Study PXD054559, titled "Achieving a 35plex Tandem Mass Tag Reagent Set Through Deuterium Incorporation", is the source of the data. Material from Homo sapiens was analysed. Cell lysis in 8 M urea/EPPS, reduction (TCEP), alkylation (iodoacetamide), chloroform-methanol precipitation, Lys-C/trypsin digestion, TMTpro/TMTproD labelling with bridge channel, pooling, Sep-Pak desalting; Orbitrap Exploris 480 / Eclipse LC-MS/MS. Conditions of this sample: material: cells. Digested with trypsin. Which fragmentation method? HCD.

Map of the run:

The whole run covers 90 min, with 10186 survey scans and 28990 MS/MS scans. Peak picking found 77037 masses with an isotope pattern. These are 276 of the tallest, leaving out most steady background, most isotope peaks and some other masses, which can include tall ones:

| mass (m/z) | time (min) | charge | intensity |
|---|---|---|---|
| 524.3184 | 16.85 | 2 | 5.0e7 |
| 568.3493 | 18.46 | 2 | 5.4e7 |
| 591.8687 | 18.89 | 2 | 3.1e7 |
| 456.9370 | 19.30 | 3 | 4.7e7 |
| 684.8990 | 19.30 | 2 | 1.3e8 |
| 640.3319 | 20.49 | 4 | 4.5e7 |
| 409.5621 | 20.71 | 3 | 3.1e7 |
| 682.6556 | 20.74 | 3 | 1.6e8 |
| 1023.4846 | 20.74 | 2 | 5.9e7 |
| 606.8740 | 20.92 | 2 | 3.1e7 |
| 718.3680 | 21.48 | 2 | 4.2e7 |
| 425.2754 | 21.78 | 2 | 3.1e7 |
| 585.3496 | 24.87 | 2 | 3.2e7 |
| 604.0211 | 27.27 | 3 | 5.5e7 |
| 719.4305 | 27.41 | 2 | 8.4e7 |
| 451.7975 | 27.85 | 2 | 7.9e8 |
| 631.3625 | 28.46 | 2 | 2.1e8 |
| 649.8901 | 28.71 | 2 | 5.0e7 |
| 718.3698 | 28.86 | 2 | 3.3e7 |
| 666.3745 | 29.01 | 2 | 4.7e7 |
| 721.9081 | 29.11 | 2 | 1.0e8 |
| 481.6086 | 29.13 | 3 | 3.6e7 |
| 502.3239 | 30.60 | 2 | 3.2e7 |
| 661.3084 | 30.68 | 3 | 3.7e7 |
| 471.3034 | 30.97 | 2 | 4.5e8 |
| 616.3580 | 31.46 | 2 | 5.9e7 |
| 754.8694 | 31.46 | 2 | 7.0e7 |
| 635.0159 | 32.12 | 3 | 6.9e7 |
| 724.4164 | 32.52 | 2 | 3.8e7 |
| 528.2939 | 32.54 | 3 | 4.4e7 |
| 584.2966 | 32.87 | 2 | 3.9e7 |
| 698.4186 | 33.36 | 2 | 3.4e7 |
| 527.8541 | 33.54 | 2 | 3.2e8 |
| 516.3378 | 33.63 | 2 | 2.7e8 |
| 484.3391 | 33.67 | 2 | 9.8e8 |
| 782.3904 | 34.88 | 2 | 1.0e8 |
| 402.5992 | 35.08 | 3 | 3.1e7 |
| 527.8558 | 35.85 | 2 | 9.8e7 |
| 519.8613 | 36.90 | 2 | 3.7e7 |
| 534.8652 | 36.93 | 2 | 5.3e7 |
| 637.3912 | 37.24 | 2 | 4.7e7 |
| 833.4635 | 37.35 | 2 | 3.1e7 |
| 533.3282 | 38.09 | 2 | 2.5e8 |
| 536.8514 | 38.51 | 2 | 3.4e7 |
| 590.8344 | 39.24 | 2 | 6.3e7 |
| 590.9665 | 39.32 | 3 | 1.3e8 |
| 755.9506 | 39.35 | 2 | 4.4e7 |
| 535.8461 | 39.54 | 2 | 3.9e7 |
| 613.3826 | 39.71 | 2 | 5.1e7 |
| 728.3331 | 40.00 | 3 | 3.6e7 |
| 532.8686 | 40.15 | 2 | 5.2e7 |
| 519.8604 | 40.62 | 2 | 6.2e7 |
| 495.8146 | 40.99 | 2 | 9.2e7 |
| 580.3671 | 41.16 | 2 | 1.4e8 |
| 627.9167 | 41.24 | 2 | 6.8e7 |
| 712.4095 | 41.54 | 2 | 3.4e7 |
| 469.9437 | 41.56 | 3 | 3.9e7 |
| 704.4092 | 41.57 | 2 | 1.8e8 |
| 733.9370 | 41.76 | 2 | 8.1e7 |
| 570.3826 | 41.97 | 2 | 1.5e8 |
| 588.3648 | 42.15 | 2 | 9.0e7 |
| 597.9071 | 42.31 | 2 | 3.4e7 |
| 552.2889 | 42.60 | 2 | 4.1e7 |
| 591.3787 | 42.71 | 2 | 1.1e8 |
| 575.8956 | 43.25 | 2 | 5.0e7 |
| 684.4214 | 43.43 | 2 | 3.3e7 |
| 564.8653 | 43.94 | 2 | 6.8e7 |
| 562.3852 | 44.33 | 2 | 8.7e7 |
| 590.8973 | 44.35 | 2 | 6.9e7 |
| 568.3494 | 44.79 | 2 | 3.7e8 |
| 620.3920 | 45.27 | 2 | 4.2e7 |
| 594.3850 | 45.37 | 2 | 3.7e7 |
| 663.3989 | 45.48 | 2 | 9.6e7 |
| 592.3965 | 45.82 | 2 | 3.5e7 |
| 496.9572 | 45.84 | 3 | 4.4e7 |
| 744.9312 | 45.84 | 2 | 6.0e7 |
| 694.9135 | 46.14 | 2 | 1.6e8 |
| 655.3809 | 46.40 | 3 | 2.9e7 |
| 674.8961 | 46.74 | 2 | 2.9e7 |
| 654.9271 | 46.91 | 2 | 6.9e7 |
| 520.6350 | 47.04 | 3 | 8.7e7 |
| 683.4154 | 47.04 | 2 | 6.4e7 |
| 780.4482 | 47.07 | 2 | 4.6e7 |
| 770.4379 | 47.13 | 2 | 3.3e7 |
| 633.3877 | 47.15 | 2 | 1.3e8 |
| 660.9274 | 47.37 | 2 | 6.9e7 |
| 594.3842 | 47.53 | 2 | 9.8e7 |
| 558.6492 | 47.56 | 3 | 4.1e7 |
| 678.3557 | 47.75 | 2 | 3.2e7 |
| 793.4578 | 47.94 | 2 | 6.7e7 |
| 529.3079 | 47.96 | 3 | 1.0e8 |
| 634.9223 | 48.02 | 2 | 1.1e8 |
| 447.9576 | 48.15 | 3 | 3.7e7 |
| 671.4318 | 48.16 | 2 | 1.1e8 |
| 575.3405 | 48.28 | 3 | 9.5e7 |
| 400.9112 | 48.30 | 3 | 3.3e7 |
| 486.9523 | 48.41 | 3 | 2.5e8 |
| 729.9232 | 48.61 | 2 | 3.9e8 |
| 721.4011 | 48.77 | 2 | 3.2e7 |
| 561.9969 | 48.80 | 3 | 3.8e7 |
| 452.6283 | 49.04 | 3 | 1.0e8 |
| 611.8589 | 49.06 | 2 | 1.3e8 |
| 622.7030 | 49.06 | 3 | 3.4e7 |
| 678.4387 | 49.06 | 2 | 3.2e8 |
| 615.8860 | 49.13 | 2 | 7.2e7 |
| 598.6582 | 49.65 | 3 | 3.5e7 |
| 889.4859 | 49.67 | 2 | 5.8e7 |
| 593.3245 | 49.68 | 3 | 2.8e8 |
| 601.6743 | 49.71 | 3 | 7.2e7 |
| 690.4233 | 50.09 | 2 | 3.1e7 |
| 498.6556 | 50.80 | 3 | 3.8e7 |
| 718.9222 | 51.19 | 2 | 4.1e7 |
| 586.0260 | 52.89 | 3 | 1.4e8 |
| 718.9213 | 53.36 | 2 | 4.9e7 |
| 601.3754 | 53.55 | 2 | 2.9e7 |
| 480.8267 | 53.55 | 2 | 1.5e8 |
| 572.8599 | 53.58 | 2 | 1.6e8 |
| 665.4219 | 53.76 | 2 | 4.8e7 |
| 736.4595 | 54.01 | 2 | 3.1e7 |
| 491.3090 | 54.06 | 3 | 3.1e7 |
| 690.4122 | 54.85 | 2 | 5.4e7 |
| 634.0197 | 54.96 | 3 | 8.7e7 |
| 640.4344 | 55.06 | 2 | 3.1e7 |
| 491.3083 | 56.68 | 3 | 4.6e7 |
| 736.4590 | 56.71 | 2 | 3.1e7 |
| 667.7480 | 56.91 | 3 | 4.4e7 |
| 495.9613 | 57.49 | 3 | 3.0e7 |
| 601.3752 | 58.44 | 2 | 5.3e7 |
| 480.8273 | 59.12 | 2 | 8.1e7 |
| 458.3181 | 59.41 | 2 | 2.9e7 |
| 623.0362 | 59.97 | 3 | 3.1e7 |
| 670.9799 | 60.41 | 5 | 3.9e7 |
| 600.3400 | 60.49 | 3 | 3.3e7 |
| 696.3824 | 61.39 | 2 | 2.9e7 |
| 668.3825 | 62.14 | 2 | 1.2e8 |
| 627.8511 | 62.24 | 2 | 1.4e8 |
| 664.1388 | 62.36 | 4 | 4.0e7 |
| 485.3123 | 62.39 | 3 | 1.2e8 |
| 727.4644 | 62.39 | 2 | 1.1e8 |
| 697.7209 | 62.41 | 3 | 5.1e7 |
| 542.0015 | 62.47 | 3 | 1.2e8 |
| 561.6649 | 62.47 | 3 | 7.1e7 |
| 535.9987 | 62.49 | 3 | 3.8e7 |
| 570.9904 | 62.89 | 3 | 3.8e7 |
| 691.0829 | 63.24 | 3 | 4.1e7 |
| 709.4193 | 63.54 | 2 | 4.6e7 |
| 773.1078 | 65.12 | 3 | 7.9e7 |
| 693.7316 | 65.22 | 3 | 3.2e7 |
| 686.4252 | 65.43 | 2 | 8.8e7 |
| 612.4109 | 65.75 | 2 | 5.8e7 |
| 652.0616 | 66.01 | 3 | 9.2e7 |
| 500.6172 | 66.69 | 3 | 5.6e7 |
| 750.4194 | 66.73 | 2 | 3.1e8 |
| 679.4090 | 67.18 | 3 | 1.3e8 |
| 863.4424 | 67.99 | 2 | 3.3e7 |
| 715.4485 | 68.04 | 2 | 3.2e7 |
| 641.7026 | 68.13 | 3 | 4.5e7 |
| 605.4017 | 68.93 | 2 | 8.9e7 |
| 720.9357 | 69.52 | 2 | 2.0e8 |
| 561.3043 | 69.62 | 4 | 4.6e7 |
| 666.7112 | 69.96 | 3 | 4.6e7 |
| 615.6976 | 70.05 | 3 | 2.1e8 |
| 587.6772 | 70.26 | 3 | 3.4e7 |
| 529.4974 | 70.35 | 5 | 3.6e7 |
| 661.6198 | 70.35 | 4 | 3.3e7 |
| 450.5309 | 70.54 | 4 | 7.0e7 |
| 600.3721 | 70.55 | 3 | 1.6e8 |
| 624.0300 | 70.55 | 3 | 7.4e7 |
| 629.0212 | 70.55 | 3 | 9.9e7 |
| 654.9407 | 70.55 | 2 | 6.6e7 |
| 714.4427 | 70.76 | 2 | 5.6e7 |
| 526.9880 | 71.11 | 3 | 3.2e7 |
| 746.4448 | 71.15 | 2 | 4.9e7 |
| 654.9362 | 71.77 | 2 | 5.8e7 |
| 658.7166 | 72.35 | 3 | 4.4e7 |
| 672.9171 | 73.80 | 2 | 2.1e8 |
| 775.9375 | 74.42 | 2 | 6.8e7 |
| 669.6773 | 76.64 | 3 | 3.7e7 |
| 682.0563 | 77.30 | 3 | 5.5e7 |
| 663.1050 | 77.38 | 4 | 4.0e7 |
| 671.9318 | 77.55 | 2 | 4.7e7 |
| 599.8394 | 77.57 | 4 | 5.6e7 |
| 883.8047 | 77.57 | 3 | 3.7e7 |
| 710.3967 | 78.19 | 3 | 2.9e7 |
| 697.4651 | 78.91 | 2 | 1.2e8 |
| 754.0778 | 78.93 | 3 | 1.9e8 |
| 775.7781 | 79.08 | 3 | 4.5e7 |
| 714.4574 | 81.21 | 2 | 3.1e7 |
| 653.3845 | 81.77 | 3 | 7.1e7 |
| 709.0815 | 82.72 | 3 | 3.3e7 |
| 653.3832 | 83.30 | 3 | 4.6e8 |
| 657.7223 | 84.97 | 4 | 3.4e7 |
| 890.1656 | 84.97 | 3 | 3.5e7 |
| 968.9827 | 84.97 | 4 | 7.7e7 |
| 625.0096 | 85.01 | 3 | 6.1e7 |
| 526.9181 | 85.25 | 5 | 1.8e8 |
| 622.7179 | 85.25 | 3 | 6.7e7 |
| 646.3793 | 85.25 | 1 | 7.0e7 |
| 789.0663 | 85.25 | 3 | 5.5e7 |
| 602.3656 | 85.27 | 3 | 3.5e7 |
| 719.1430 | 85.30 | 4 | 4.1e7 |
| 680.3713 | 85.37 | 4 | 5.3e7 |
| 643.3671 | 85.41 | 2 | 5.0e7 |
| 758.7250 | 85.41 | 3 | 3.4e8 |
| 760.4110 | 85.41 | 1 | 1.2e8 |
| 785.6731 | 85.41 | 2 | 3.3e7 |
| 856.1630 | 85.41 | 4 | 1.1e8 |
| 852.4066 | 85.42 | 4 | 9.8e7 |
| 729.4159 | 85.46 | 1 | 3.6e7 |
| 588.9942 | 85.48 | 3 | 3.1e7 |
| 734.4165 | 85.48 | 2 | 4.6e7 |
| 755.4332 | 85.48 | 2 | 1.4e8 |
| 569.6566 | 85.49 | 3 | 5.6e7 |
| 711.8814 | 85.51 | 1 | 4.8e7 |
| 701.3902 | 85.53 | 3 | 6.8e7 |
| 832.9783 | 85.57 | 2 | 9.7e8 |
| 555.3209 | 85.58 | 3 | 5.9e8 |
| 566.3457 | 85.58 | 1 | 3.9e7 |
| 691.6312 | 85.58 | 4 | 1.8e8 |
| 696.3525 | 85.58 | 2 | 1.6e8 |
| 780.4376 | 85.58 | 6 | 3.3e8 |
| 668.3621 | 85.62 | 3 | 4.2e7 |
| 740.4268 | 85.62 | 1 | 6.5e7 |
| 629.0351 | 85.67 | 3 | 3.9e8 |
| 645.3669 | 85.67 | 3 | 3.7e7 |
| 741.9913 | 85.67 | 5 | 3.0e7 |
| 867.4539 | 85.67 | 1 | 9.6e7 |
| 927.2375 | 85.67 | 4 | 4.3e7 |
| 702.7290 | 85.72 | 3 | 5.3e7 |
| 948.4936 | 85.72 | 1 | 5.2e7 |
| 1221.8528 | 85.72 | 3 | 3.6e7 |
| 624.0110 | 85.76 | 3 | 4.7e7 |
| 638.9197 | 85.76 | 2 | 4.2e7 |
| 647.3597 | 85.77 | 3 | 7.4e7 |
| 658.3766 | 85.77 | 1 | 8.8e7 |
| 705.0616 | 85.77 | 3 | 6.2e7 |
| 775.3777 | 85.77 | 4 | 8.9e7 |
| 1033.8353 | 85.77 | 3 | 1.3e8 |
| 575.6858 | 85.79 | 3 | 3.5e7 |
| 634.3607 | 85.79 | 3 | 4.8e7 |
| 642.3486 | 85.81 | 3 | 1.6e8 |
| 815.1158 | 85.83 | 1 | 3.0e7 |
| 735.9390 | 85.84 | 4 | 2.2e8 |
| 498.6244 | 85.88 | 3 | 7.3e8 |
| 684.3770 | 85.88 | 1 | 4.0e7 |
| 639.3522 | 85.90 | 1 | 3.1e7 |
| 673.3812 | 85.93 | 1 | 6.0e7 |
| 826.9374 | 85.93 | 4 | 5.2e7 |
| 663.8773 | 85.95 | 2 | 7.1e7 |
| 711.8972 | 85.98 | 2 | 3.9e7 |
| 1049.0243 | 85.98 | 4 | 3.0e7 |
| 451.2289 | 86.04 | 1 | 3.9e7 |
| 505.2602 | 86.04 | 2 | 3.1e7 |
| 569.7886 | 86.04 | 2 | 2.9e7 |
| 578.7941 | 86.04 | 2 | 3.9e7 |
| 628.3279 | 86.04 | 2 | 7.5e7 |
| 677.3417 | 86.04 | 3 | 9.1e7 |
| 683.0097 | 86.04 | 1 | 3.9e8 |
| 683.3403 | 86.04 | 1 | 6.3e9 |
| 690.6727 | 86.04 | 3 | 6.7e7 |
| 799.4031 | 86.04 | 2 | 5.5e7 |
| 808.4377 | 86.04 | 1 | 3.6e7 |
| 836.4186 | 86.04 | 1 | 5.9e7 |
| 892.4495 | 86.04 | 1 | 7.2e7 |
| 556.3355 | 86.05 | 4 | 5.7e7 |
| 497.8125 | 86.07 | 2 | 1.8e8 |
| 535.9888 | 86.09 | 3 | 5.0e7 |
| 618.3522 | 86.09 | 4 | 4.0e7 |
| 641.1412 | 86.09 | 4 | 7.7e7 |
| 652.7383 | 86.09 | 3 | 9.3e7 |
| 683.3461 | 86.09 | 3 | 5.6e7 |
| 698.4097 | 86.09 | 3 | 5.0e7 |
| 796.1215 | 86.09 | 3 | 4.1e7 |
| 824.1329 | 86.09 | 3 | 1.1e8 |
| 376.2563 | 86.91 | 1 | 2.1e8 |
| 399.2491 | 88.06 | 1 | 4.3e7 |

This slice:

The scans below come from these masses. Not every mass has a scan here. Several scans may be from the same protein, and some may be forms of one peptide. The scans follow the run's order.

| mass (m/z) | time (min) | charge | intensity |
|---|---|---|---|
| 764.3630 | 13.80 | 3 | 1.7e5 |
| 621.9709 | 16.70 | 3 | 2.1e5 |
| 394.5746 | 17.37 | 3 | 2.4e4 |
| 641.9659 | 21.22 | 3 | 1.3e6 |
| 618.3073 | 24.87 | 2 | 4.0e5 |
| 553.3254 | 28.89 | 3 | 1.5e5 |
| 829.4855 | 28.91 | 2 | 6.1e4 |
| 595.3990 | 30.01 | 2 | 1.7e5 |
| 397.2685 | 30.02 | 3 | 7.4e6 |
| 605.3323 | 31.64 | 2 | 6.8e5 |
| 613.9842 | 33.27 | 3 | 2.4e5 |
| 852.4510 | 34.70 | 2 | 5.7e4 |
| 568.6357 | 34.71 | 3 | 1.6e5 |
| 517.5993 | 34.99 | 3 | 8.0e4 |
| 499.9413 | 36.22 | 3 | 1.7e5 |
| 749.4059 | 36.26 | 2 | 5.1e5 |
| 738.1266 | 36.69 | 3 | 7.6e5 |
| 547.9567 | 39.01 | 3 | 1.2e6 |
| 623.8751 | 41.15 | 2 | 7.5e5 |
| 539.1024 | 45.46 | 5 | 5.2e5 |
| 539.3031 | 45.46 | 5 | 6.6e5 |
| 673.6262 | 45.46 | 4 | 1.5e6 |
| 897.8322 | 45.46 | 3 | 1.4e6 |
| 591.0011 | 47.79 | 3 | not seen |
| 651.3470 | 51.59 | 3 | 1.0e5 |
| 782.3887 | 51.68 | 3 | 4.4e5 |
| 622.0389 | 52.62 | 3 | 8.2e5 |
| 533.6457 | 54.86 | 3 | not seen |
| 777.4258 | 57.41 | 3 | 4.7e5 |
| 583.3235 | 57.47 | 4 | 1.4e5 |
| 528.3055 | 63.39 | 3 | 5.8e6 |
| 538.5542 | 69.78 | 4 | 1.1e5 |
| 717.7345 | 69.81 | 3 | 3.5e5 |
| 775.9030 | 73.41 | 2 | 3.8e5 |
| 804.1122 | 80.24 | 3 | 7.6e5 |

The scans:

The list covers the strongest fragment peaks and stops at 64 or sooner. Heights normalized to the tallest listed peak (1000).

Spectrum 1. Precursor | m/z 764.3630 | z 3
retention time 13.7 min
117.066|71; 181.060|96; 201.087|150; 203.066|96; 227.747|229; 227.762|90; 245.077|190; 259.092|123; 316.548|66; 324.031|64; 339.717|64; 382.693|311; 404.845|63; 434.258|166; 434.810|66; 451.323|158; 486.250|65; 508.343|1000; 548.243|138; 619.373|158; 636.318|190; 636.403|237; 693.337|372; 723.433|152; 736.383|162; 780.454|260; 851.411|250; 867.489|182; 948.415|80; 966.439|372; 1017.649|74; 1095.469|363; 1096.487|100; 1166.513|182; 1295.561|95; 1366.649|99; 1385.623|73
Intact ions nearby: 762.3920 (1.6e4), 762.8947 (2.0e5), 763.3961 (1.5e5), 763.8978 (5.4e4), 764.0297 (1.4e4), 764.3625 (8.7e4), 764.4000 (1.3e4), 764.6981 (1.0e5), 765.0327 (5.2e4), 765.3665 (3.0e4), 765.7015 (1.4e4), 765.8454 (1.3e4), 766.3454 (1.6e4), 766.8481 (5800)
Call: [+304.2071]-ESDGASDEAEESGSQGK[+304.2071]
Assignment confidence: 0.99
Fragment annotation: 201.087 is int. EA, 203.066 is int. SD, 245.077 is int. DE, 259.092 is int. EE, 434.258 is b1, 451.323 is y1, 508.343 is y2, 619.373 is y3-NH3, 636.318 is b3, 636.403 is y3, 693.337 is b4, 723.433 is y4, 780.454 is y5, 851.411 is b6, 867.489 is y6, 948.415 is b7-H2O, 966.439 is b7, 1095.469 is b8, 1166.513 is b9, 1295.561 is b10

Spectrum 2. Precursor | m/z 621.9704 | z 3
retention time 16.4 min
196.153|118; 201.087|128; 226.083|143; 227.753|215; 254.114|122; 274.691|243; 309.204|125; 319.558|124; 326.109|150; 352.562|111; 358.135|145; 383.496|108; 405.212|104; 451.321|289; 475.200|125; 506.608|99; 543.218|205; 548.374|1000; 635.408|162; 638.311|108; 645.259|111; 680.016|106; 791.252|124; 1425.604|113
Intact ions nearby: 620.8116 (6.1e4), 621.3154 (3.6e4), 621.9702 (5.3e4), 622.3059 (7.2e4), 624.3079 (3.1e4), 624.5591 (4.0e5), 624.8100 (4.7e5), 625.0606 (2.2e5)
Call: [+42.0106]-SGNGNAAATAEENSPK[+304.2071]
Assignment confidence: 0.90
Fragment annotation: 201.087 is int. AE, 274.691 is y2 2+, 309.204 is y3-H2O 2+, 358.135 is b4, 451.321 is y1, 543.218 is b6, 548.374 is y2, 635.408 is y3

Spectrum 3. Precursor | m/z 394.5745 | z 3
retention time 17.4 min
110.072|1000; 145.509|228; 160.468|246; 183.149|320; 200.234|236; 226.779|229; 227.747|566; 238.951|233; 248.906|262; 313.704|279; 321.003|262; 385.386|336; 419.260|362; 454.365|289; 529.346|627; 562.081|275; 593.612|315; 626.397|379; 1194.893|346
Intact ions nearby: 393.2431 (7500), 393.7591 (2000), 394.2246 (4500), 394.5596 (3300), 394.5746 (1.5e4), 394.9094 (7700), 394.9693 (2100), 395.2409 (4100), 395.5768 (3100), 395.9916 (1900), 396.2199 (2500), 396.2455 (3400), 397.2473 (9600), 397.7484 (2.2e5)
Call: [+304.2071]-NHPLQIR
Assignment confidence: 0.90
Fragment annotation: 110.072 is imm H, 313.704 is y5 2+, 419.260 is b1, 529.346 is y4, 626.397 is y5

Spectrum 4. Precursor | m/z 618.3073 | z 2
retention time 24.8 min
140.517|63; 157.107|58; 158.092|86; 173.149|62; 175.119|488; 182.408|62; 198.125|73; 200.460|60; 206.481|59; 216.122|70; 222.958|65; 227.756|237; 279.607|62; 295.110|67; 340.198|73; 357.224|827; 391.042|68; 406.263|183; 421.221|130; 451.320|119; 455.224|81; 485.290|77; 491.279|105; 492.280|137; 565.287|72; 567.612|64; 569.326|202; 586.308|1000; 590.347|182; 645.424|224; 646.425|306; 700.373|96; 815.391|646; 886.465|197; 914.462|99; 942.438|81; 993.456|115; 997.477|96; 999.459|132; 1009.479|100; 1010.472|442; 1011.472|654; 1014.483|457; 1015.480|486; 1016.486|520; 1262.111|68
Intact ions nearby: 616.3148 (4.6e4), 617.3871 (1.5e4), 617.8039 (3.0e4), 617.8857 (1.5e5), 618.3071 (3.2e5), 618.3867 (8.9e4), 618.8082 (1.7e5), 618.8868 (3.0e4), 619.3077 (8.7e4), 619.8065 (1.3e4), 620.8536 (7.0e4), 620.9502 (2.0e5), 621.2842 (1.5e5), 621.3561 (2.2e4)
Call: [+304.2071]-TYMDVM[+15.9949]R
Assignment confidence: 0.99
Fragment annotation: 157.107 is y1-H2O, 158.092 is y1-NH3, 175.119 is y1, 357.224 is y3-CH4SO, 406.263 is b1, 421.221 is y3, 569.326 is b2, 586.308 is precursor-CH4SO 2+, 700.373 is b3, 815.391 is b4, 886.465 is a5, 914.462 is b5

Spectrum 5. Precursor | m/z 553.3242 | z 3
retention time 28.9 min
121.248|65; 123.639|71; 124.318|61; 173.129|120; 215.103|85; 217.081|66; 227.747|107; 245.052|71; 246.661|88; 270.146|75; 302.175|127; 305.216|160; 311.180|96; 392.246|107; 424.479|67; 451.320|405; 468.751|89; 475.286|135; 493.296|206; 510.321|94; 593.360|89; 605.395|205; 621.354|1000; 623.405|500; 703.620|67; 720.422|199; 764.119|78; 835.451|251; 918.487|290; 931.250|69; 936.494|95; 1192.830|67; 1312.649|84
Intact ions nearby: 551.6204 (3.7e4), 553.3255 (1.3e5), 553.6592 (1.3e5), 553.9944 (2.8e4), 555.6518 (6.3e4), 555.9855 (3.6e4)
Call: [+304.2071]-STQVDTVATK[+304.2071]
Assignment confidence: 0.99
Fragment annotation: 215.103 is int. VD, 217.081 is int. DT, 305.216 is cleaved tag, 392.246 is b1, 451.320 is y1, 475.286 is b2-H2O, 493.296 is b2, 593.360 is a3, 605.395 is y3-H2O, 621.354 is b3, 623.405 is y3, 720.422 is b4, 835.451 is b5, 918.487 is b6-H2O, 936.494 is b6

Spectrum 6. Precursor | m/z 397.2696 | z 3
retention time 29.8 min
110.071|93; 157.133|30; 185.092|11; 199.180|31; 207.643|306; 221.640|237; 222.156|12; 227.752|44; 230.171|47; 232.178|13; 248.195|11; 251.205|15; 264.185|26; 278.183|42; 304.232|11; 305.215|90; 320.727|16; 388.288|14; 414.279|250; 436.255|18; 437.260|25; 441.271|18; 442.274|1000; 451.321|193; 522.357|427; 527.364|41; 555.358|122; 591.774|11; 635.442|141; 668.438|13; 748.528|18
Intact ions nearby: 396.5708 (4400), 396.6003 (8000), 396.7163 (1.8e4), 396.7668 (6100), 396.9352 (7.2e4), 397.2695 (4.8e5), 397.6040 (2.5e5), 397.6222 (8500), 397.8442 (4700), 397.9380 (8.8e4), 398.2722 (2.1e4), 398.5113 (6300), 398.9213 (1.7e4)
Call: LTARILAK[+304.2071]
Assignment confidence: 0.90
Fragment annotation: 221.640 is b4 2+, 278.183 is b5 2+, 305.215 is cleaved tag, 414.279 is a4, 442.274 is b4, 451.321 is y1, 522.357 is y2, 527.364 is a5, 555.358 is b5, 635.442 is y3, 668.438 is b6, 748.528 is y4

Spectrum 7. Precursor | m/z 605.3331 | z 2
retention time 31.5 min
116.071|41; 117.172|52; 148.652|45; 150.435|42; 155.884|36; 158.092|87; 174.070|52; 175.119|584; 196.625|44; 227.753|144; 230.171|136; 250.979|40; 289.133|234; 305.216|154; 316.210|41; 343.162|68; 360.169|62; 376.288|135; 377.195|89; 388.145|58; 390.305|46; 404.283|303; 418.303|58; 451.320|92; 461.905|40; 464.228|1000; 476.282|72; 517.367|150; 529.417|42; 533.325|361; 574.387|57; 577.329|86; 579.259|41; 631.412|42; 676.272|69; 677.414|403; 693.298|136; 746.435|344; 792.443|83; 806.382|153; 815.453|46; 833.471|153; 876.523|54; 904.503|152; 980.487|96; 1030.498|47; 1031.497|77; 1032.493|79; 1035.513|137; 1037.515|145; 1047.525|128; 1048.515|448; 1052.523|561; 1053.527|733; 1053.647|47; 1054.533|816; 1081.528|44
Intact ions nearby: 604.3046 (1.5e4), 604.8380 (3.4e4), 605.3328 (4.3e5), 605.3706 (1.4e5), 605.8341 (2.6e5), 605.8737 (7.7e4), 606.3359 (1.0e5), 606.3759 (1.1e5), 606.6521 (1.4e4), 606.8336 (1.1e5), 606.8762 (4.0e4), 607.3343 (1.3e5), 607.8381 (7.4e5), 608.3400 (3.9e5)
Call: [+304.2071]-VLGGDSAMR
Assignment confidence: 0.99
Fragment annotation: 158.092 is y1-NH3, 175.119 is y1, 289.133 is y2-NH3, 305.216 is cleaved tag, 343.162 is int. LGGD, 360.169 is y3-NH3, 376.288 is a1, 377.195 is y3, 404.283 is b1, 464.228 is y4, 517.367 is b2, 574.387 is b3, 579.259 is y5, 631.412 is b4, 676.272 is y7-NH3, 693.298 is y7, 746.435 is b5, 806.382 is y8, 815.453 is b6-H2O, 833.471 is b6, 904.503 is b7

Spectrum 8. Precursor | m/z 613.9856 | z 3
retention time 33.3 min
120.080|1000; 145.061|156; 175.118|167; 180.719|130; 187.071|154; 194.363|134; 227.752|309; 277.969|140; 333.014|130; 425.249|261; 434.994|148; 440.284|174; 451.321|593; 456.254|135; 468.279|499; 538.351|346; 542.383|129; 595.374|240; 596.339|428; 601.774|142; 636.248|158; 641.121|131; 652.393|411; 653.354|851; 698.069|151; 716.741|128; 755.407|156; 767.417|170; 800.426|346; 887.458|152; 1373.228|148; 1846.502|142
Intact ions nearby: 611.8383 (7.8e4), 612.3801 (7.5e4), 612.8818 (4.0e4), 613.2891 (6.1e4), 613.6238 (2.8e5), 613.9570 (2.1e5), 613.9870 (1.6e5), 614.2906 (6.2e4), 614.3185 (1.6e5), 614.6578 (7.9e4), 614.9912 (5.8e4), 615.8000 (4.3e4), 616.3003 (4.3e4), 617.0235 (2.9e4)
Call: [+304.2071]-YQGFSGEDGGSK[+304.2071]
Assignment confidence: 0.99
Fragment annotation: 120.080 is imm F, 145.061 is int. SG, 187.071 is int. GE, 440.284 is a1, 451.321 is y1, 468.279 is b1, 538.351 is y2, 595.374 is y3, 596.339 is b2, 652.393 is y4, 653.354 is b3, 767.417 is y5, 800.426 is b4, 887.458 is b5

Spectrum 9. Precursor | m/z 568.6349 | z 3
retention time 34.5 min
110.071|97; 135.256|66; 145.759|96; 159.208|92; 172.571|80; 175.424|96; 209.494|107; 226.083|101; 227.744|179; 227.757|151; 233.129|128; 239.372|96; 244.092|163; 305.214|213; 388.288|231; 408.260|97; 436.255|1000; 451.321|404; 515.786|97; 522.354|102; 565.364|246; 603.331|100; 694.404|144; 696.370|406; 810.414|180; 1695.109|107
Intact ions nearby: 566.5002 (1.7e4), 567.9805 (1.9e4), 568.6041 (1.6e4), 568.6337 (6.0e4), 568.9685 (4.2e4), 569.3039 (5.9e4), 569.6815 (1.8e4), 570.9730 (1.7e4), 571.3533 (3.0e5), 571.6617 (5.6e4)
Call: [+304.2071]-MPYNEAENK[+304.2071]
Assignment confidence: 0.99
Fragment annotation: 226.083 is int. NE-H2O, 244.092 is int. NE, 305.214 is cleaved tag, 408.260 is a1, 436.255 is b1, 451.321 is y1, 565.364 is y2, 694.404 is y3, 696.370 is b3, 810.414 is b4

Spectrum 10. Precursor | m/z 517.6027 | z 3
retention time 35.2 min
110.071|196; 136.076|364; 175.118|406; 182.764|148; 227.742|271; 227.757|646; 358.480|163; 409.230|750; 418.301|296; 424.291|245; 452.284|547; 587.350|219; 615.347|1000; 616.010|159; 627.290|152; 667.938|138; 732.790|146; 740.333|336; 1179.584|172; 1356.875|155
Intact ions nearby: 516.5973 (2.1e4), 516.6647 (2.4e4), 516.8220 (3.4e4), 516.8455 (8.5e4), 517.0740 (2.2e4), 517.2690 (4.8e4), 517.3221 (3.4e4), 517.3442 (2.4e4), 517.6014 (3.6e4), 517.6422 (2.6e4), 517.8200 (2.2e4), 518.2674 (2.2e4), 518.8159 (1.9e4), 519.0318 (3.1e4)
Call: [+304.2071]-FYPVSEDPHR
Assignment confidence: 0.85
Fragment annotation: 110.071 is imm H, 136.076 is imm Y, 175.118 is y1, 409.230 is y3, 424.291 is a1, 452.284 is b1, 587.350 is a2, 615.347 is b2, 740.333 is y6

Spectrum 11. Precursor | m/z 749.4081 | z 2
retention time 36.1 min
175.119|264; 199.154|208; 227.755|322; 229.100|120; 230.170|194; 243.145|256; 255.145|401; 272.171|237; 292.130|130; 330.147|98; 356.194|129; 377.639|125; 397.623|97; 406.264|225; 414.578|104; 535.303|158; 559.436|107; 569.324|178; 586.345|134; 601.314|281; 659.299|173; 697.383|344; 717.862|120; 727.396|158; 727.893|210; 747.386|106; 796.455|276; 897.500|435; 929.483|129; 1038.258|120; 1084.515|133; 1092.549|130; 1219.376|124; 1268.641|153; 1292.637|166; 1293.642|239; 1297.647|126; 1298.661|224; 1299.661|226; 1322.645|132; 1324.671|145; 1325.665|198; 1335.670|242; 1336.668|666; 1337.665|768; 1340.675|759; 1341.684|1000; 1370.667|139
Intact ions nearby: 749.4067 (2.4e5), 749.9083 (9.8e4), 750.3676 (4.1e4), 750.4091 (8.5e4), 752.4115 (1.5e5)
Call: [+304.2071]-TYQVTPMTPR
Assignment confidence: 0.99
Fragment annotation: 175.119 is y1, 255.145 is y2-NH3, 272.171 is y2, 330.147 is int. TPM, 356.194 is y3-NH3, 406.264 is b1, 569.324 is b2, 601.314 is y5, 697.383 is b3, 796.455 is b4, 897.500 is b5, 929.483 is y8, 1092.549 is y9

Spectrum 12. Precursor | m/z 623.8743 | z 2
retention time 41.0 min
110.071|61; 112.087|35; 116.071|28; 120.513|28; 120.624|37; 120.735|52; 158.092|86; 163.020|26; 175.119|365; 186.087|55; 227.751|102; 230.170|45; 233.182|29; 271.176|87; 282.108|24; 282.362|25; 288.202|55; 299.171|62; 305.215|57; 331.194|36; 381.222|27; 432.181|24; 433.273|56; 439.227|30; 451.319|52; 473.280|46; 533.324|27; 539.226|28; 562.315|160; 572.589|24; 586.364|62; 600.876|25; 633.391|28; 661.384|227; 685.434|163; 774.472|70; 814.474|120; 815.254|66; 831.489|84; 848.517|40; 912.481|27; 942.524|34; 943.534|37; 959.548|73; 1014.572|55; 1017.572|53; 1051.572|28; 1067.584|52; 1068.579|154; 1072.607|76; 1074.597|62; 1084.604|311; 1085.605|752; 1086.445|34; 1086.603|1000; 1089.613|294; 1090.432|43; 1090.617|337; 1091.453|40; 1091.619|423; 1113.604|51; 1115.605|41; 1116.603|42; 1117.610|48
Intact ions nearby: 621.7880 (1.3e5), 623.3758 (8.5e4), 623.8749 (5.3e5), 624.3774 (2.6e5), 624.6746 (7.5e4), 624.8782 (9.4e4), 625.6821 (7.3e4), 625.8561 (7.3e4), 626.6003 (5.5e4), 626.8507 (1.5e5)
Call: [+304.2071]-QEVLGQLR
Assignment confidence: 0.99
Fragment annotation: 112.087 is imm R-NH3, 158.092 is y1-NH3, 175.119 is y1, 271.176 is y2-NH3, 288.202 is y2, 299.171 is int. LGQ, 305.215 is cleaved tag, 433.273 is b1, 473.280 is y4, 562.315 is b2, 586.364 is y5, 633.391 is a3, 661.384 is b3, 685.434 is y6, 774.472 is b4, 814.474 is y7, 831.489 is b5, 942.524 is b6-NH3, 943.534 is b6-NH3 M+1, 959.548 is b6

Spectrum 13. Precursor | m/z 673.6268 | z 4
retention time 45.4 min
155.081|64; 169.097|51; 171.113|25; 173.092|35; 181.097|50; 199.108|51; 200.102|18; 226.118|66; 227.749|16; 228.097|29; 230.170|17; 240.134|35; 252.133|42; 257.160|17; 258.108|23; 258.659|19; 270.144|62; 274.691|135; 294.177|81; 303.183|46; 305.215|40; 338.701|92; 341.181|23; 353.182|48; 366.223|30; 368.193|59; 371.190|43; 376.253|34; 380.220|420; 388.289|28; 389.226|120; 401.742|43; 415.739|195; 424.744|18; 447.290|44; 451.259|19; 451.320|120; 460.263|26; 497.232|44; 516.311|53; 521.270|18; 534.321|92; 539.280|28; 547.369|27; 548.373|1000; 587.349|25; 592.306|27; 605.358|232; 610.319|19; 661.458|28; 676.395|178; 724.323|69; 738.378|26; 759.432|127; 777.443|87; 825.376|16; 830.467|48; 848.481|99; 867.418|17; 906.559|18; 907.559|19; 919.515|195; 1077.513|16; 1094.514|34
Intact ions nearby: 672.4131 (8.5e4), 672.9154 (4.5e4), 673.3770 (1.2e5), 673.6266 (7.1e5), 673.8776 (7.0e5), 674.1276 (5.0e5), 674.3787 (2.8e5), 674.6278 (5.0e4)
Call: [+304.2071]-AASAATAAPTATPAAQESGTIPK[+304.2071]
Assignment confidence: 0.99
Fragment annotation: 155.081 is int. AT-H2O, 169.097 is int. AP, 171.113 is int. PT-CO, 173.092 is int. AT, 181.097 is int. PT-H2O, 199.108 is int. PT, 200.102 is int. AQ, 240.134 is int. AAP, 252.133 is int. APT-H2O, 258.108 is int. QE, 270.144 is int. APT, 274.691 is y2 2+, 305.215 is cleaved tag, 341.181 is int. TAAP, 368.193 is int. PAAQ, 371.190 is int. PTAT, 376.253 is b1, 447.290 is b2, 451.320 is y1, 516.311 is b3-H2O, 534.321 is b3, 539.280 is int. PTATPA, 548.373 is y2, 587.349 is b4-H2O, 605.358 is b4, 661.458 is y3, 676.395 is b5, 759.432 is b6-H2O, 777.443 is b6, 830.467 is b7-H2O, 848.481 is b7, 906.559 is y6, 907.559 is y6 M+1, 919.515 is b8

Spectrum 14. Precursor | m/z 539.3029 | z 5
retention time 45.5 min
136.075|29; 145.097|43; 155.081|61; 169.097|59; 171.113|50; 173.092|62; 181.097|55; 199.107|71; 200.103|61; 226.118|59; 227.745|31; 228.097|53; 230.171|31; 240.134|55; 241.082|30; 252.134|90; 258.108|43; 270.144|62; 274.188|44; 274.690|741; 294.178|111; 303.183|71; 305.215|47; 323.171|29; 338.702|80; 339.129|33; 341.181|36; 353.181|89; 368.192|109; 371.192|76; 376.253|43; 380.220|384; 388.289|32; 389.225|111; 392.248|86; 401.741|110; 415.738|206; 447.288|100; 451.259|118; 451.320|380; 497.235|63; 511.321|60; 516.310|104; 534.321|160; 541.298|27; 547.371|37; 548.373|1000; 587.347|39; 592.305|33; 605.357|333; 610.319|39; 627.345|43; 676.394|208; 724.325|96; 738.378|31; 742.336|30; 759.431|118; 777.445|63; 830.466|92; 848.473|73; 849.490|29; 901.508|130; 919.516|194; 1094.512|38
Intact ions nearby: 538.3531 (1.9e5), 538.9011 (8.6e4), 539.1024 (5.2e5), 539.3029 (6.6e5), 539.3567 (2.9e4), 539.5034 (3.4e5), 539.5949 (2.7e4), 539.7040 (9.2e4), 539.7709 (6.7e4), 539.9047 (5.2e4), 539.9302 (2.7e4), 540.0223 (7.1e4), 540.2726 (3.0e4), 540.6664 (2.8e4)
Call: [+304.2071]-AASAATAAPTATPAAQESGTIPK[+304.2071] via the M+1 peak
Assignment confidence: 0.90
Fragment annotation: 145.097 is int. AT-CO, 155.081 is int. AT-H2O, 169.097 is int. AP, 171.113 is int. PT-CO, 173.092 is int. AT, 181.097 is int. PT-H2O, 199.107 is int. PT, 200.103 is int. AQ, 240.134 is int. AAP, 252.134 is int. APT-H2O, 258.108 is int. QE, 270.144 is int. APT, 274.690 is y2 2+, 305.215 is cleaved tag, 341.181 is int. TAAP, 368.192 is int. PAAQ, 371.192 is int. PTAT, 376.253 is b1, 447.288 is b2, 451.320 is y1, 497.235 is int. PAAQE, 516.310 is b3-H2O, 534.321 is b3, 548.373 is y2, 587.347 is b4-H2O, 605.357 is b4, 676.394 is b5, 759.431 is b6-H2O, 777.445 is b6, 830.466 is b7-H2O, 848.473 is b7, 901.508 is b8-H2O, 919.516 is b8

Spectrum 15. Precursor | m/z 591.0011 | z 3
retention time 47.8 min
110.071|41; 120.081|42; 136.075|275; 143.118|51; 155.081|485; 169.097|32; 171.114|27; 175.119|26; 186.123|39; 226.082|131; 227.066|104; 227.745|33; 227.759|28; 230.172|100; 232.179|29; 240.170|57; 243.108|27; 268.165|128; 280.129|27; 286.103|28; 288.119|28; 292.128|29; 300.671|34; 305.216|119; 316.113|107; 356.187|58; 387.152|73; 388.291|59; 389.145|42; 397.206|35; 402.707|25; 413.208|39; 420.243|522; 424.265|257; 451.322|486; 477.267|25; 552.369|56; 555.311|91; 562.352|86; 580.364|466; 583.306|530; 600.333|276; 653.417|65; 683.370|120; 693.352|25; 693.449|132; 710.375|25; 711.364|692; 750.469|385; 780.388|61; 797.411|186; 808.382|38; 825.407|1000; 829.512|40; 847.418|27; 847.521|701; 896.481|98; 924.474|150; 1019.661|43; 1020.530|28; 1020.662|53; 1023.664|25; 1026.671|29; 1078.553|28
Call: [+304.2071]-DYQNVPGIEK[+304.2071]
Assignment confidence: 0.99
Fragment annotation: 136.075 is imm Y, 143.118 is int. GI-CO, 155.081 is int. PG, 171.114 is int. GI, 243.108 is int. QN, 268.165 is int. PGI, 292.128 is int. YQ, 305.216 is cleaved tag, 397.206 is int. PGIE, 420.243 is b1, 424.265 is y5 2+, 451.322 is y1, 555.311 is a2, 562.352 is y2-H2O, 580.364 is y2, 583.306 is b2, 683.370 is a3, 693.352 is b3-H2O, 693.449 is y3, 711.364 is b3, 750.469 is y4, 797.411 is a4, 808.382 is b4-NH3, 825.407 is b4, 829.512 is y5-H2O, 847.521 is y5, 896.481 is a5, 924.474 is b5, 1078.553 is b7

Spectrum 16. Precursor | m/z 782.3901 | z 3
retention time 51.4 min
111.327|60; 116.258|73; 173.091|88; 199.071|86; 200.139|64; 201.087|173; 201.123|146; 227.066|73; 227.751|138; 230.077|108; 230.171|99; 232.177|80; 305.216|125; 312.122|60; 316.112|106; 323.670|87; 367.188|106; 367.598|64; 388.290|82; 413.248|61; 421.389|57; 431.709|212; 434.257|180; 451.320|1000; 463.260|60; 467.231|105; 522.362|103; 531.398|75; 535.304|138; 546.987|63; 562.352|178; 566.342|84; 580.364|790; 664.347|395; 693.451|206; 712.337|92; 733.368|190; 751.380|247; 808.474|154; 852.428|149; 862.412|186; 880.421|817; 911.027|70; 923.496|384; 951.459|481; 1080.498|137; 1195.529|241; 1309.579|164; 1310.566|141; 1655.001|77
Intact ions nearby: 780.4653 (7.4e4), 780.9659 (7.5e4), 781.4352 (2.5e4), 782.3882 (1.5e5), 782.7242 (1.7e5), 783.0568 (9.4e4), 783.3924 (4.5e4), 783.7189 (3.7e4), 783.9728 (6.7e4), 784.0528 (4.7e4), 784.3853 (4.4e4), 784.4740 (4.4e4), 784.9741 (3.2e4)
Call: [+304.2071]-ETESEAEDNLDDLEK[+304.2071]
Assignment confidence: 0.99
Fragment annotation: 173.091 is int. EA-CO, 201.087 is int. EA, 230.077 is int. DN, 305.216 is cleaved tag, 316.112 is int. AED, 434.257 is b1, 451.320 is y1, 535.304 is b2, 562.352 is y2-H2O, 580.364 is y2, 664.347 is b3, 693.451 is y3, 733.368 is y10 2+, 751.380 is b4, 808.474 is y4, 852.428 is a5, 862.412 is b5-H2O, 880.421 is b5, 923.496 is y5, 951.459 is b6, 1080.498 is b7, 1195.529 is b8, 1309.579 is b9

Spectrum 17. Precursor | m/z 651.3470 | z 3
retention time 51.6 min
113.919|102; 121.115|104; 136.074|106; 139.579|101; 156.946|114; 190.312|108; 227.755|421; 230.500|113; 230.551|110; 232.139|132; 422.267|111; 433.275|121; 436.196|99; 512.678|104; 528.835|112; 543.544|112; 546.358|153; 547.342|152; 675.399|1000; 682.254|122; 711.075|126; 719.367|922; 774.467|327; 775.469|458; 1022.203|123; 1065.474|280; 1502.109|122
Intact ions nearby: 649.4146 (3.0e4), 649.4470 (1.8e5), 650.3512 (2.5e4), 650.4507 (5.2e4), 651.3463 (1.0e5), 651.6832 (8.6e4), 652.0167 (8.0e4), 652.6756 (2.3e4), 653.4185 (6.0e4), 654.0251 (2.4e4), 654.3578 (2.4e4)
Call: [+304.2071]-AGLEVLGSSDPTTSASR
Assignment confidence: 0.90
Fragment annotation: 433.275 is b2, 546.358 is b3, 675.399 is b4, 719.367 is y7, 774.467 is b5, 1065.474 is y11

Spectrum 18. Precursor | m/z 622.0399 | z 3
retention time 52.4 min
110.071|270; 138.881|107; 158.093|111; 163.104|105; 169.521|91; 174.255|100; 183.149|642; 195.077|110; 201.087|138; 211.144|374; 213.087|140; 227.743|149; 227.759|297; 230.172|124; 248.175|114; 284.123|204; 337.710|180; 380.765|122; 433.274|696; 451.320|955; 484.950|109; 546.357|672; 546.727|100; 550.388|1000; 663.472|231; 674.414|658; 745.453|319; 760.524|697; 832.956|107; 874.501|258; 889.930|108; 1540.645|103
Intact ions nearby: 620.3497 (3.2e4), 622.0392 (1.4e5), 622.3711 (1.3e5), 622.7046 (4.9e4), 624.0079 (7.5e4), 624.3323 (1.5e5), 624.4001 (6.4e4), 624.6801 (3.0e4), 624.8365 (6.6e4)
Call: [+304.2071]-QLQAETEPIVK[+304.2071]
Assignment confidence: 0.99
Fragment annotation: 183.149 is int. PI-CO, 201.087 is int. AE, 211.144 is int. PI, 380.765 is y4 2+, 433.274 is b1, 451.320 is y1, 546.357 is b2, 550.388 is y2, 663.472 is y3, 674.414 is b3, 745.453 is b4, 760.524 is y4, 874.501 is b5

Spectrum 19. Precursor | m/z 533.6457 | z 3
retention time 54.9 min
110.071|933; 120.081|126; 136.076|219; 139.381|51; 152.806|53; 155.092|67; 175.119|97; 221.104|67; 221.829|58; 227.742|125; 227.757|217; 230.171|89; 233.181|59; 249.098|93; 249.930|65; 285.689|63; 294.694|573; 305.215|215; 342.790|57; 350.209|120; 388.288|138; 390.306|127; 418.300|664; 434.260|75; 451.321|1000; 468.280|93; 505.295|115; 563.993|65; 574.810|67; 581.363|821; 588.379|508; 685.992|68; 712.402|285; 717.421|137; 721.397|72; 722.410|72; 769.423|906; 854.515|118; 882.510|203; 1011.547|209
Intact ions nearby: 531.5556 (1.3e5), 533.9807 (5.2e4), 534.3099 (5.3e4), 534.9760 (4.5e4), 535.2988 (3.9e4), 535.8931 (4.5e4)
Call: [+304.2071]-LYMGLEHK[+304.2071]
Assignment confidence: 0.99
Fragment annotation: 110.071 is imm H, 136.076 is imm Y, 294.694 is y2 2+, 305.215 is cleaved tag, 350.209 is y3-H2O 2+, 390.306 is a1, 418.300 is b1, 451.321 is y1, 574.810 is b7 2+, 581.363 is b2, 588.379 is y2, 712.402 is b3, 717.421 is y3, 769.423 is b4, 854.515 is a5, 882.510 is b5, 1011.547 is b6

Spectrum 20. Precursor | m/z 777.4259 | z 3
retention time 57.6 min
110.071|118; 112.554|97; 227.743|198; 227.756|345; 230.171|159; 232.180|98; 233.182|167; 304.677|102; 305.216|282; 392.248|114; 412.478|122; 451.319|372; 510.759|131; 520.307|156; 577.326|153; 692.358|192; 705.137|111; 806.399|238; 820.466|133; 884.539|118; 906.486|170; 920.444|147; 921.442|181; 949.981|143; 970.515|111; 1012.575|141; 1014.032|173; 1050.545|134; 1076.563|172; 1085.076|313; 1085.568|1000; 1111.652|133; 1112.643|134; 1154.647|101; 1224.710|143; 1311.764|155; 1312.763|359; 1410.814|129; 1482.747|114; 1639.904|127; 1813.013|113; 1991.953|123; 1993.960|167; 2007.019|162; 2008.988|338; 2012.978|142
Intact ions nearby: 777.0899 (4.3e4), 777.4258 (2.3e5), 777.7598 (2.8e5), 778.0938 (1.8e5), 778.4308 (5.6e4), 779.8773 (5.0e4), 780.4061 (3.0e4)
Call: [+304.2071]-SQGDNNVSLVEEFRK[+304.2071]
Assignment confidence: 0.99
Fragment annotation: 305.216 is cleaved tag, 392.248 is b1, 451.319 is y1, 520.307 is b2, 577.326 is b3, 692.358 is b4, 806.399 is b5, 920.444 is b6, 1012.575 is y5, 1111.652 is y6, 1224.710 is y7, 1311.764 is y8, 1410.814 is y9

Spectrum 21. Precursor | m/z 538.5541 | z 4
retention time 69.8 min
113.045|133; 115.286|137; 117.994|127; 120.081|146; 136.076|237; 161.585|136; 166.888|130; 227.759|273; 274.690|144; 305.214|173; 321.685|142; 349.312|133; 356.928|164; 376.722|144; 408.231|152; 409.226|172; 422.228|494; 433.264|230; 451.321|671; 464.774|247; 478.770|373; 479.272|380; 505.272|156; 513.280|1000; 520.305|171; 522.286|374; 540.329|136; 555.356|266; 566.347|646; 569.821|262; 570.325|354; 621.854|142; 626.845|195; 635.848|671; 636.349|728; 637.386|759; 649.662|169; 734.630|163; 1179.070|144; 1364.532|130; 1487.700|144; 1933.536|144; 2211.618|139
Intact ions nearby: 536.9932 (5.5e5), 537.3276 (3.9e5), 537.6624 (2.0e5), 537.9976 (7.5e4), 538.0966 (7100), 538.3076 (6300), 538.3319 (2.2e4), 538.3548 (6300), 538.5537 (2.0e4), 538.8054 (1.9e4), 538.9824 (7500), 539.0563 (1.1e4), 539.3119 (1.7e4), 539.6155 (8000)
Call: [+304.2071]-IHQC[+57.0215]ISINMLADK[+304.2071]
Assignment confidence: 0.99
Fragment annotation: 305.214 is cleaved tag, 422.228 is b4 2+, 451.321 is y1, 478.770 is b5 2+, 479.272 is b5 2+ M+1, 513.280 is b6-H2O 2+, 522.286 is b6 2+, 555.356 is b2, 566.347 is y2, 569.821 is b7-H2O 2+, 570.325 is b7-H2O 2+ M+1, 626.845 is b8-H2O 2+, 635.848 is b8 2+, 636.349 is b8 2+ M+1, 637.386 is y3

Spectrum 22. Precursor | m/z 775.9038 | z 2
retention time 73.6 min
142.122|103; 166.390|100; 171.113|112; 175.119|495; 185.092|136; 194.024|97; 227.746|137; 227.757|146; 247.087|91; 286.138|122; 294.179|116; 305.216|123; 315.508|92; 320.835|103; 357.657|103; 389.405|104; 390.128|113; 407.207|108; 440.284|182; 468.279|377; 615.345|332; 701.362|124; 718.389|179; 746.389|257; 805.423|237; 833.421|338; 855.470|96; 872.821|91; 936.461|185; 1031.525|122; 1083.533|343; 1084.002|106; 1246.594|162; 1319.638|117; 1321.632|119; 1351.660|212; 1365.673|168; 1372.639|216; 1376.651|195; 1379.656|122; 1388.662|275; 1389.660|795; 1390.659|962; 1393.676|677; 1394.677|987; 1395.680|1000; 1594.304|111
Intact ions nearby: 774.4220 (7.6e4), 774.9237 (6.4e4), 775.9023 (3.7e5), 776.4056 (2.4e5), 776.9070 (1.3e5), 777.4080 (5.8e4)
Call: [+304.2071]-YFMSPTLTMR
Assignment confidence: 0.99
Fragment annotation: 175.119 is y1, 286.138 is int. SPT, 305.216 is cleaved tag, 407.207 is y3, 440.284 is a1, 468.279 is b1, 615.345 is b2, 701.362 is y6-NH3, 718.389 is y6, 746.389 is b3, 805.423 is y7, 833.421 is b4, 936.461 is y8, 1031.525 is b6, 1083.533 is y9

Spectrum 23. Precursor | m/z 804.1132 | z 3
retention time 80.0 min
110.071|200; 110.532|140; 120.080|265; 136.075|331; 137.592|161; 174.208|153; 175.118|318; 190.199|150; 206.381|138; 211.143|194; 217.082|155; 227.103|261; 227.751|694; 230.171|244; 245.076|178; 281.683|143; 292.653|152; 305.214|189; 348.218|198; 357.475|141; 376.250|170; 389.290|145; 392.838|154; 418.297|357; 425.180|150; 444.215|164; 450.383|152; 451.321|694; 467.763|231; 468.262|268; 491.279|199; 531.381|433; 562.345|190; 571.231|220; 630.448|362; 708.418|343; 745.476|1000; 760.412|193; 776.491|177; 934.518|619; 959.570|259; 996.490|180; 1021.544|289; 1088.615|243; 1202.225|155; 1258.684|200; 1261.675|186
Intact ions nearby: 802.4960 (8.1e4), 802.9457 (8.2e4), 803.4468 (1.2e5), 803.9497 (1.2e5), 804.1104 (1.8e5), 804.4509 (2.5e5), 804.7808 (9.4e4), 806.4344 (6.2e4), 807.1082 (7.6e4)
Call: [+304.2071]-LLVDVDESTLSPEEQK[+304.2071]
Assignment confidence: 0.99
Fragment annotation: 217.082 is int. ES, 227.103 is int. PE, 245.076 is int. DE, 305.214 is cleaved tag, 418.297 is b1, 451.321 is y1, 467.763 is y5 2+, 468.262 is y5 2+ M+1, 531.381 is b2, 562.345 is y2-NH3, 630.448 is b3, 708.418 is y3, 745.476 is b4, 934.518 is y5, 959.570 is b6, 1021.544 is y6, 1088.615 is b7, 1258.684 is b9-H2O

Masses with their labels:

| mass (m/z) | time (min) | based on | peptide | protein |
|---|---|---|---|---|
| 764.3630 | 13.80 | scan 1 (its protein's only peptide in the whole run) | [+304.2071]-ESDGASDEAEESGSQGK[+304.2071] | PPM1B (rests on one peptide) |
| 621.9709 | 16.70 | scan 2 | [+42.0106]-SGNGNAAATAEENSPK[+304.2071] | HMBS |
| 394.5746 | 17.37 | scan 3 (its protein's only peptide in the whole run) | [+304.2071]-NHPLQIR | ALG11 (rests on one peptide) |
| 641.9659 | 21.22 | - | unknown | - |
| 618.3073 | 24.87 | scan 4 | [+304.2071]-TYMDVM[+15.9949]R | SF3B1 |
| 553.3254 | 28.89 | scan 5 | [+304.2071]-STQVDTVATK[+304.2071] | SLC3A2 |
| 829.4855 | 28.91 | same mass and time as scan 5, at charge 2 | [+304.2071]-STQVDTVATK[+304.2071] | SLC3A2 |
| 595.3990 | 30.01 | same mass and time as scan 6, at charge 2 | LTARILAK[+304.2071] | SMYD2 |
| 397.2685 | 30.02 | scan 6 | LTARILAK[+304.2071] | SMYD2 |
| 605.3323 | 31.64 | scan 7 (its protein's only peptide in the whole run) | [+304.2071]-VLGGDSAMR | PHAX (rests on one peptide) |
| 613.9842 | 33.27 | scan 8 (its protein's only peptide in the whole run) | [+304.2071]-YQGFSGEDGGSK[+304.2071] | MTG2 (rests on one peptide) |
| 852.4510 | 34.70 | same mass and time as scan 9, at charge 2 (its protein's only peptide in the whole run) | [+304.2071]-MPYNEAENK[+304.2071] | TRIT1 (rests on one peptide) |
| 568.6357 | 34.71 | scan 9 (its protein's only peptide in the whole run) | [+304.2071]-MPYNEAENK[+304.2071] | TRIT1 (rests on one peptide) |
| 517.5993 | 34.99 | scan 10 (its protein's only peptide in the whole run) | [+304.2071]-FYPVSEDPHR | KMT2D (rests on one peptide) |
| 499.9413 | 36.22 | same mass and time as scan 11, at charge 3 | [+304.2071]-TYQVTPMTPR | DLGAP5 (or a close relative) |
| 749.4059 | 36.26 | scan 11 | [+304.2071]-TYQVTPMTPR | DLGAP5 (or a close relative) |
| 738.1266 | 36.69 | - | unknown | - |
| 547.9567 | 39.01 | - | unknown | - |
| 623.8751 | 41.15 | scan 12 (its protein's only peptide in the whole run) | [+304.2071]-QEVLGQLR | TRIM56 (rests on one peptide) |
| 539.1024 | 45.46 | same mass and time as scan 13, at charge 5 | [+304.2071]-AASAATAAPTATPAAQESGTIPK[+304.2071] | AGPS |
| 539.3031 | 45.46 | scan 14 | [+304.2071]-AASAATAAPTATPAAQESGTIPK[+304.2071] via the M+1 peak | AGPS |
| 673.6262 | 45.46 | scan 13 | [+304.2071]-AASAATAAPTATPAAQESGTIPK[+304.2071] | AGPS |
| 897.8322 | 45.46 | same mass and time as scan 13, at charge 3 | [+304.2071]-AASAATAAPTATPAAQESGTIPK[+304.2071] | AGPS |
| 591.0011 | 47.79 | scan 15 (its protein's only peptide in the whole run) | [+304.2071]-DYQNVPGIEK[+304.2071] | MRPS15 (rests on one peptide) |
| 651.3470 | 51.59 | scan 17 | [+304.2071]-AGLEVLGSSDPTTSASR | DLGAP5 |
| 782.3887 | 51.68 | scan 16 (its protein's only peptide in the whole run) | [+304.2071]-ETESEAEDNLDDLEK[+304.2071] | SRRM1 (rests on one peptide) |
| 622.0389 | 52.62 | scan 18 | [+304.2071]-QLQAETEPIVK[+304.2071] | EIF3E |
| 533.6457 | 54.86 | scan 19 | [+304.2071]-LYMGLEHK[+304.2071] | SMYD2 |
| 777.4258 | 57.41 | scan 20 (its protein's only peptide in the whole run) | [+304.2071]-SQGDNNVSLVEEFRK[+304.2071] | USP3 (rests on one peptide) |
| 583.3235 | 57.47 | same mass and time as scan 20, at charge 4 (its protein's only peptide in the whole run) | [+304.2071]-SQGDNNVSLVEEFRK[+304.2071] | USP3 (rests on one peptide) |
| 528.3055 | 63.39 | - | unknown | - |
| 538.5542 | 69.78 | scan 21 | [+304.2071]-IHQC[+57.0215]ISINMLADK[+304.2071] | EIF3E |
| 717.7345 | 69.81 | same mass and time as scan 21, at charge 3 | [+304.2071]-IHQC[+57.0215]ISINMLADK[+304.2071] | EIF3E |
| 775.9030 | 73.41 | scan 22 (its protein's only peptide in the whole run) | [+304.2071]-YFMSPTLTMR | USP34 (rests on one peptide) |
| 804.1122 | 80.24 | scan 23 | [+304.2071]-LLVDVDESTLSPEEQK[+304.2071] | SF3B1 |

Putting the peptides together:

- Scans 4 and 23: 2 peptides of Splicing factor 3B subunit 1 (SF3B1, O75533). These scans cover residues 151-157 and 478-493 of its 1304 residues.
- Scans 6 and 19: 2 peptides of N-lysine methyltransferase SMYD2 (SMYD2, Q9NRG4). These scans cover residues 108-115 and 391-398 of its 433 residues.
- Scans 11 and 17: 2 peptides of Isoform 3 of Disks large-associated protein 5 (DLGAP5, Q15398-3). These scans cover residues 322-331 and 815-831 of its 842 residues. 1 of the peptides could also come from a close relative.
- Scans 18 and 21: 2 peptides of Eukaryotic translation initiation factor 3 subunit E (EIF3E, P60228). These scans cover residues 83-93 and 347-359 of its 445 residues.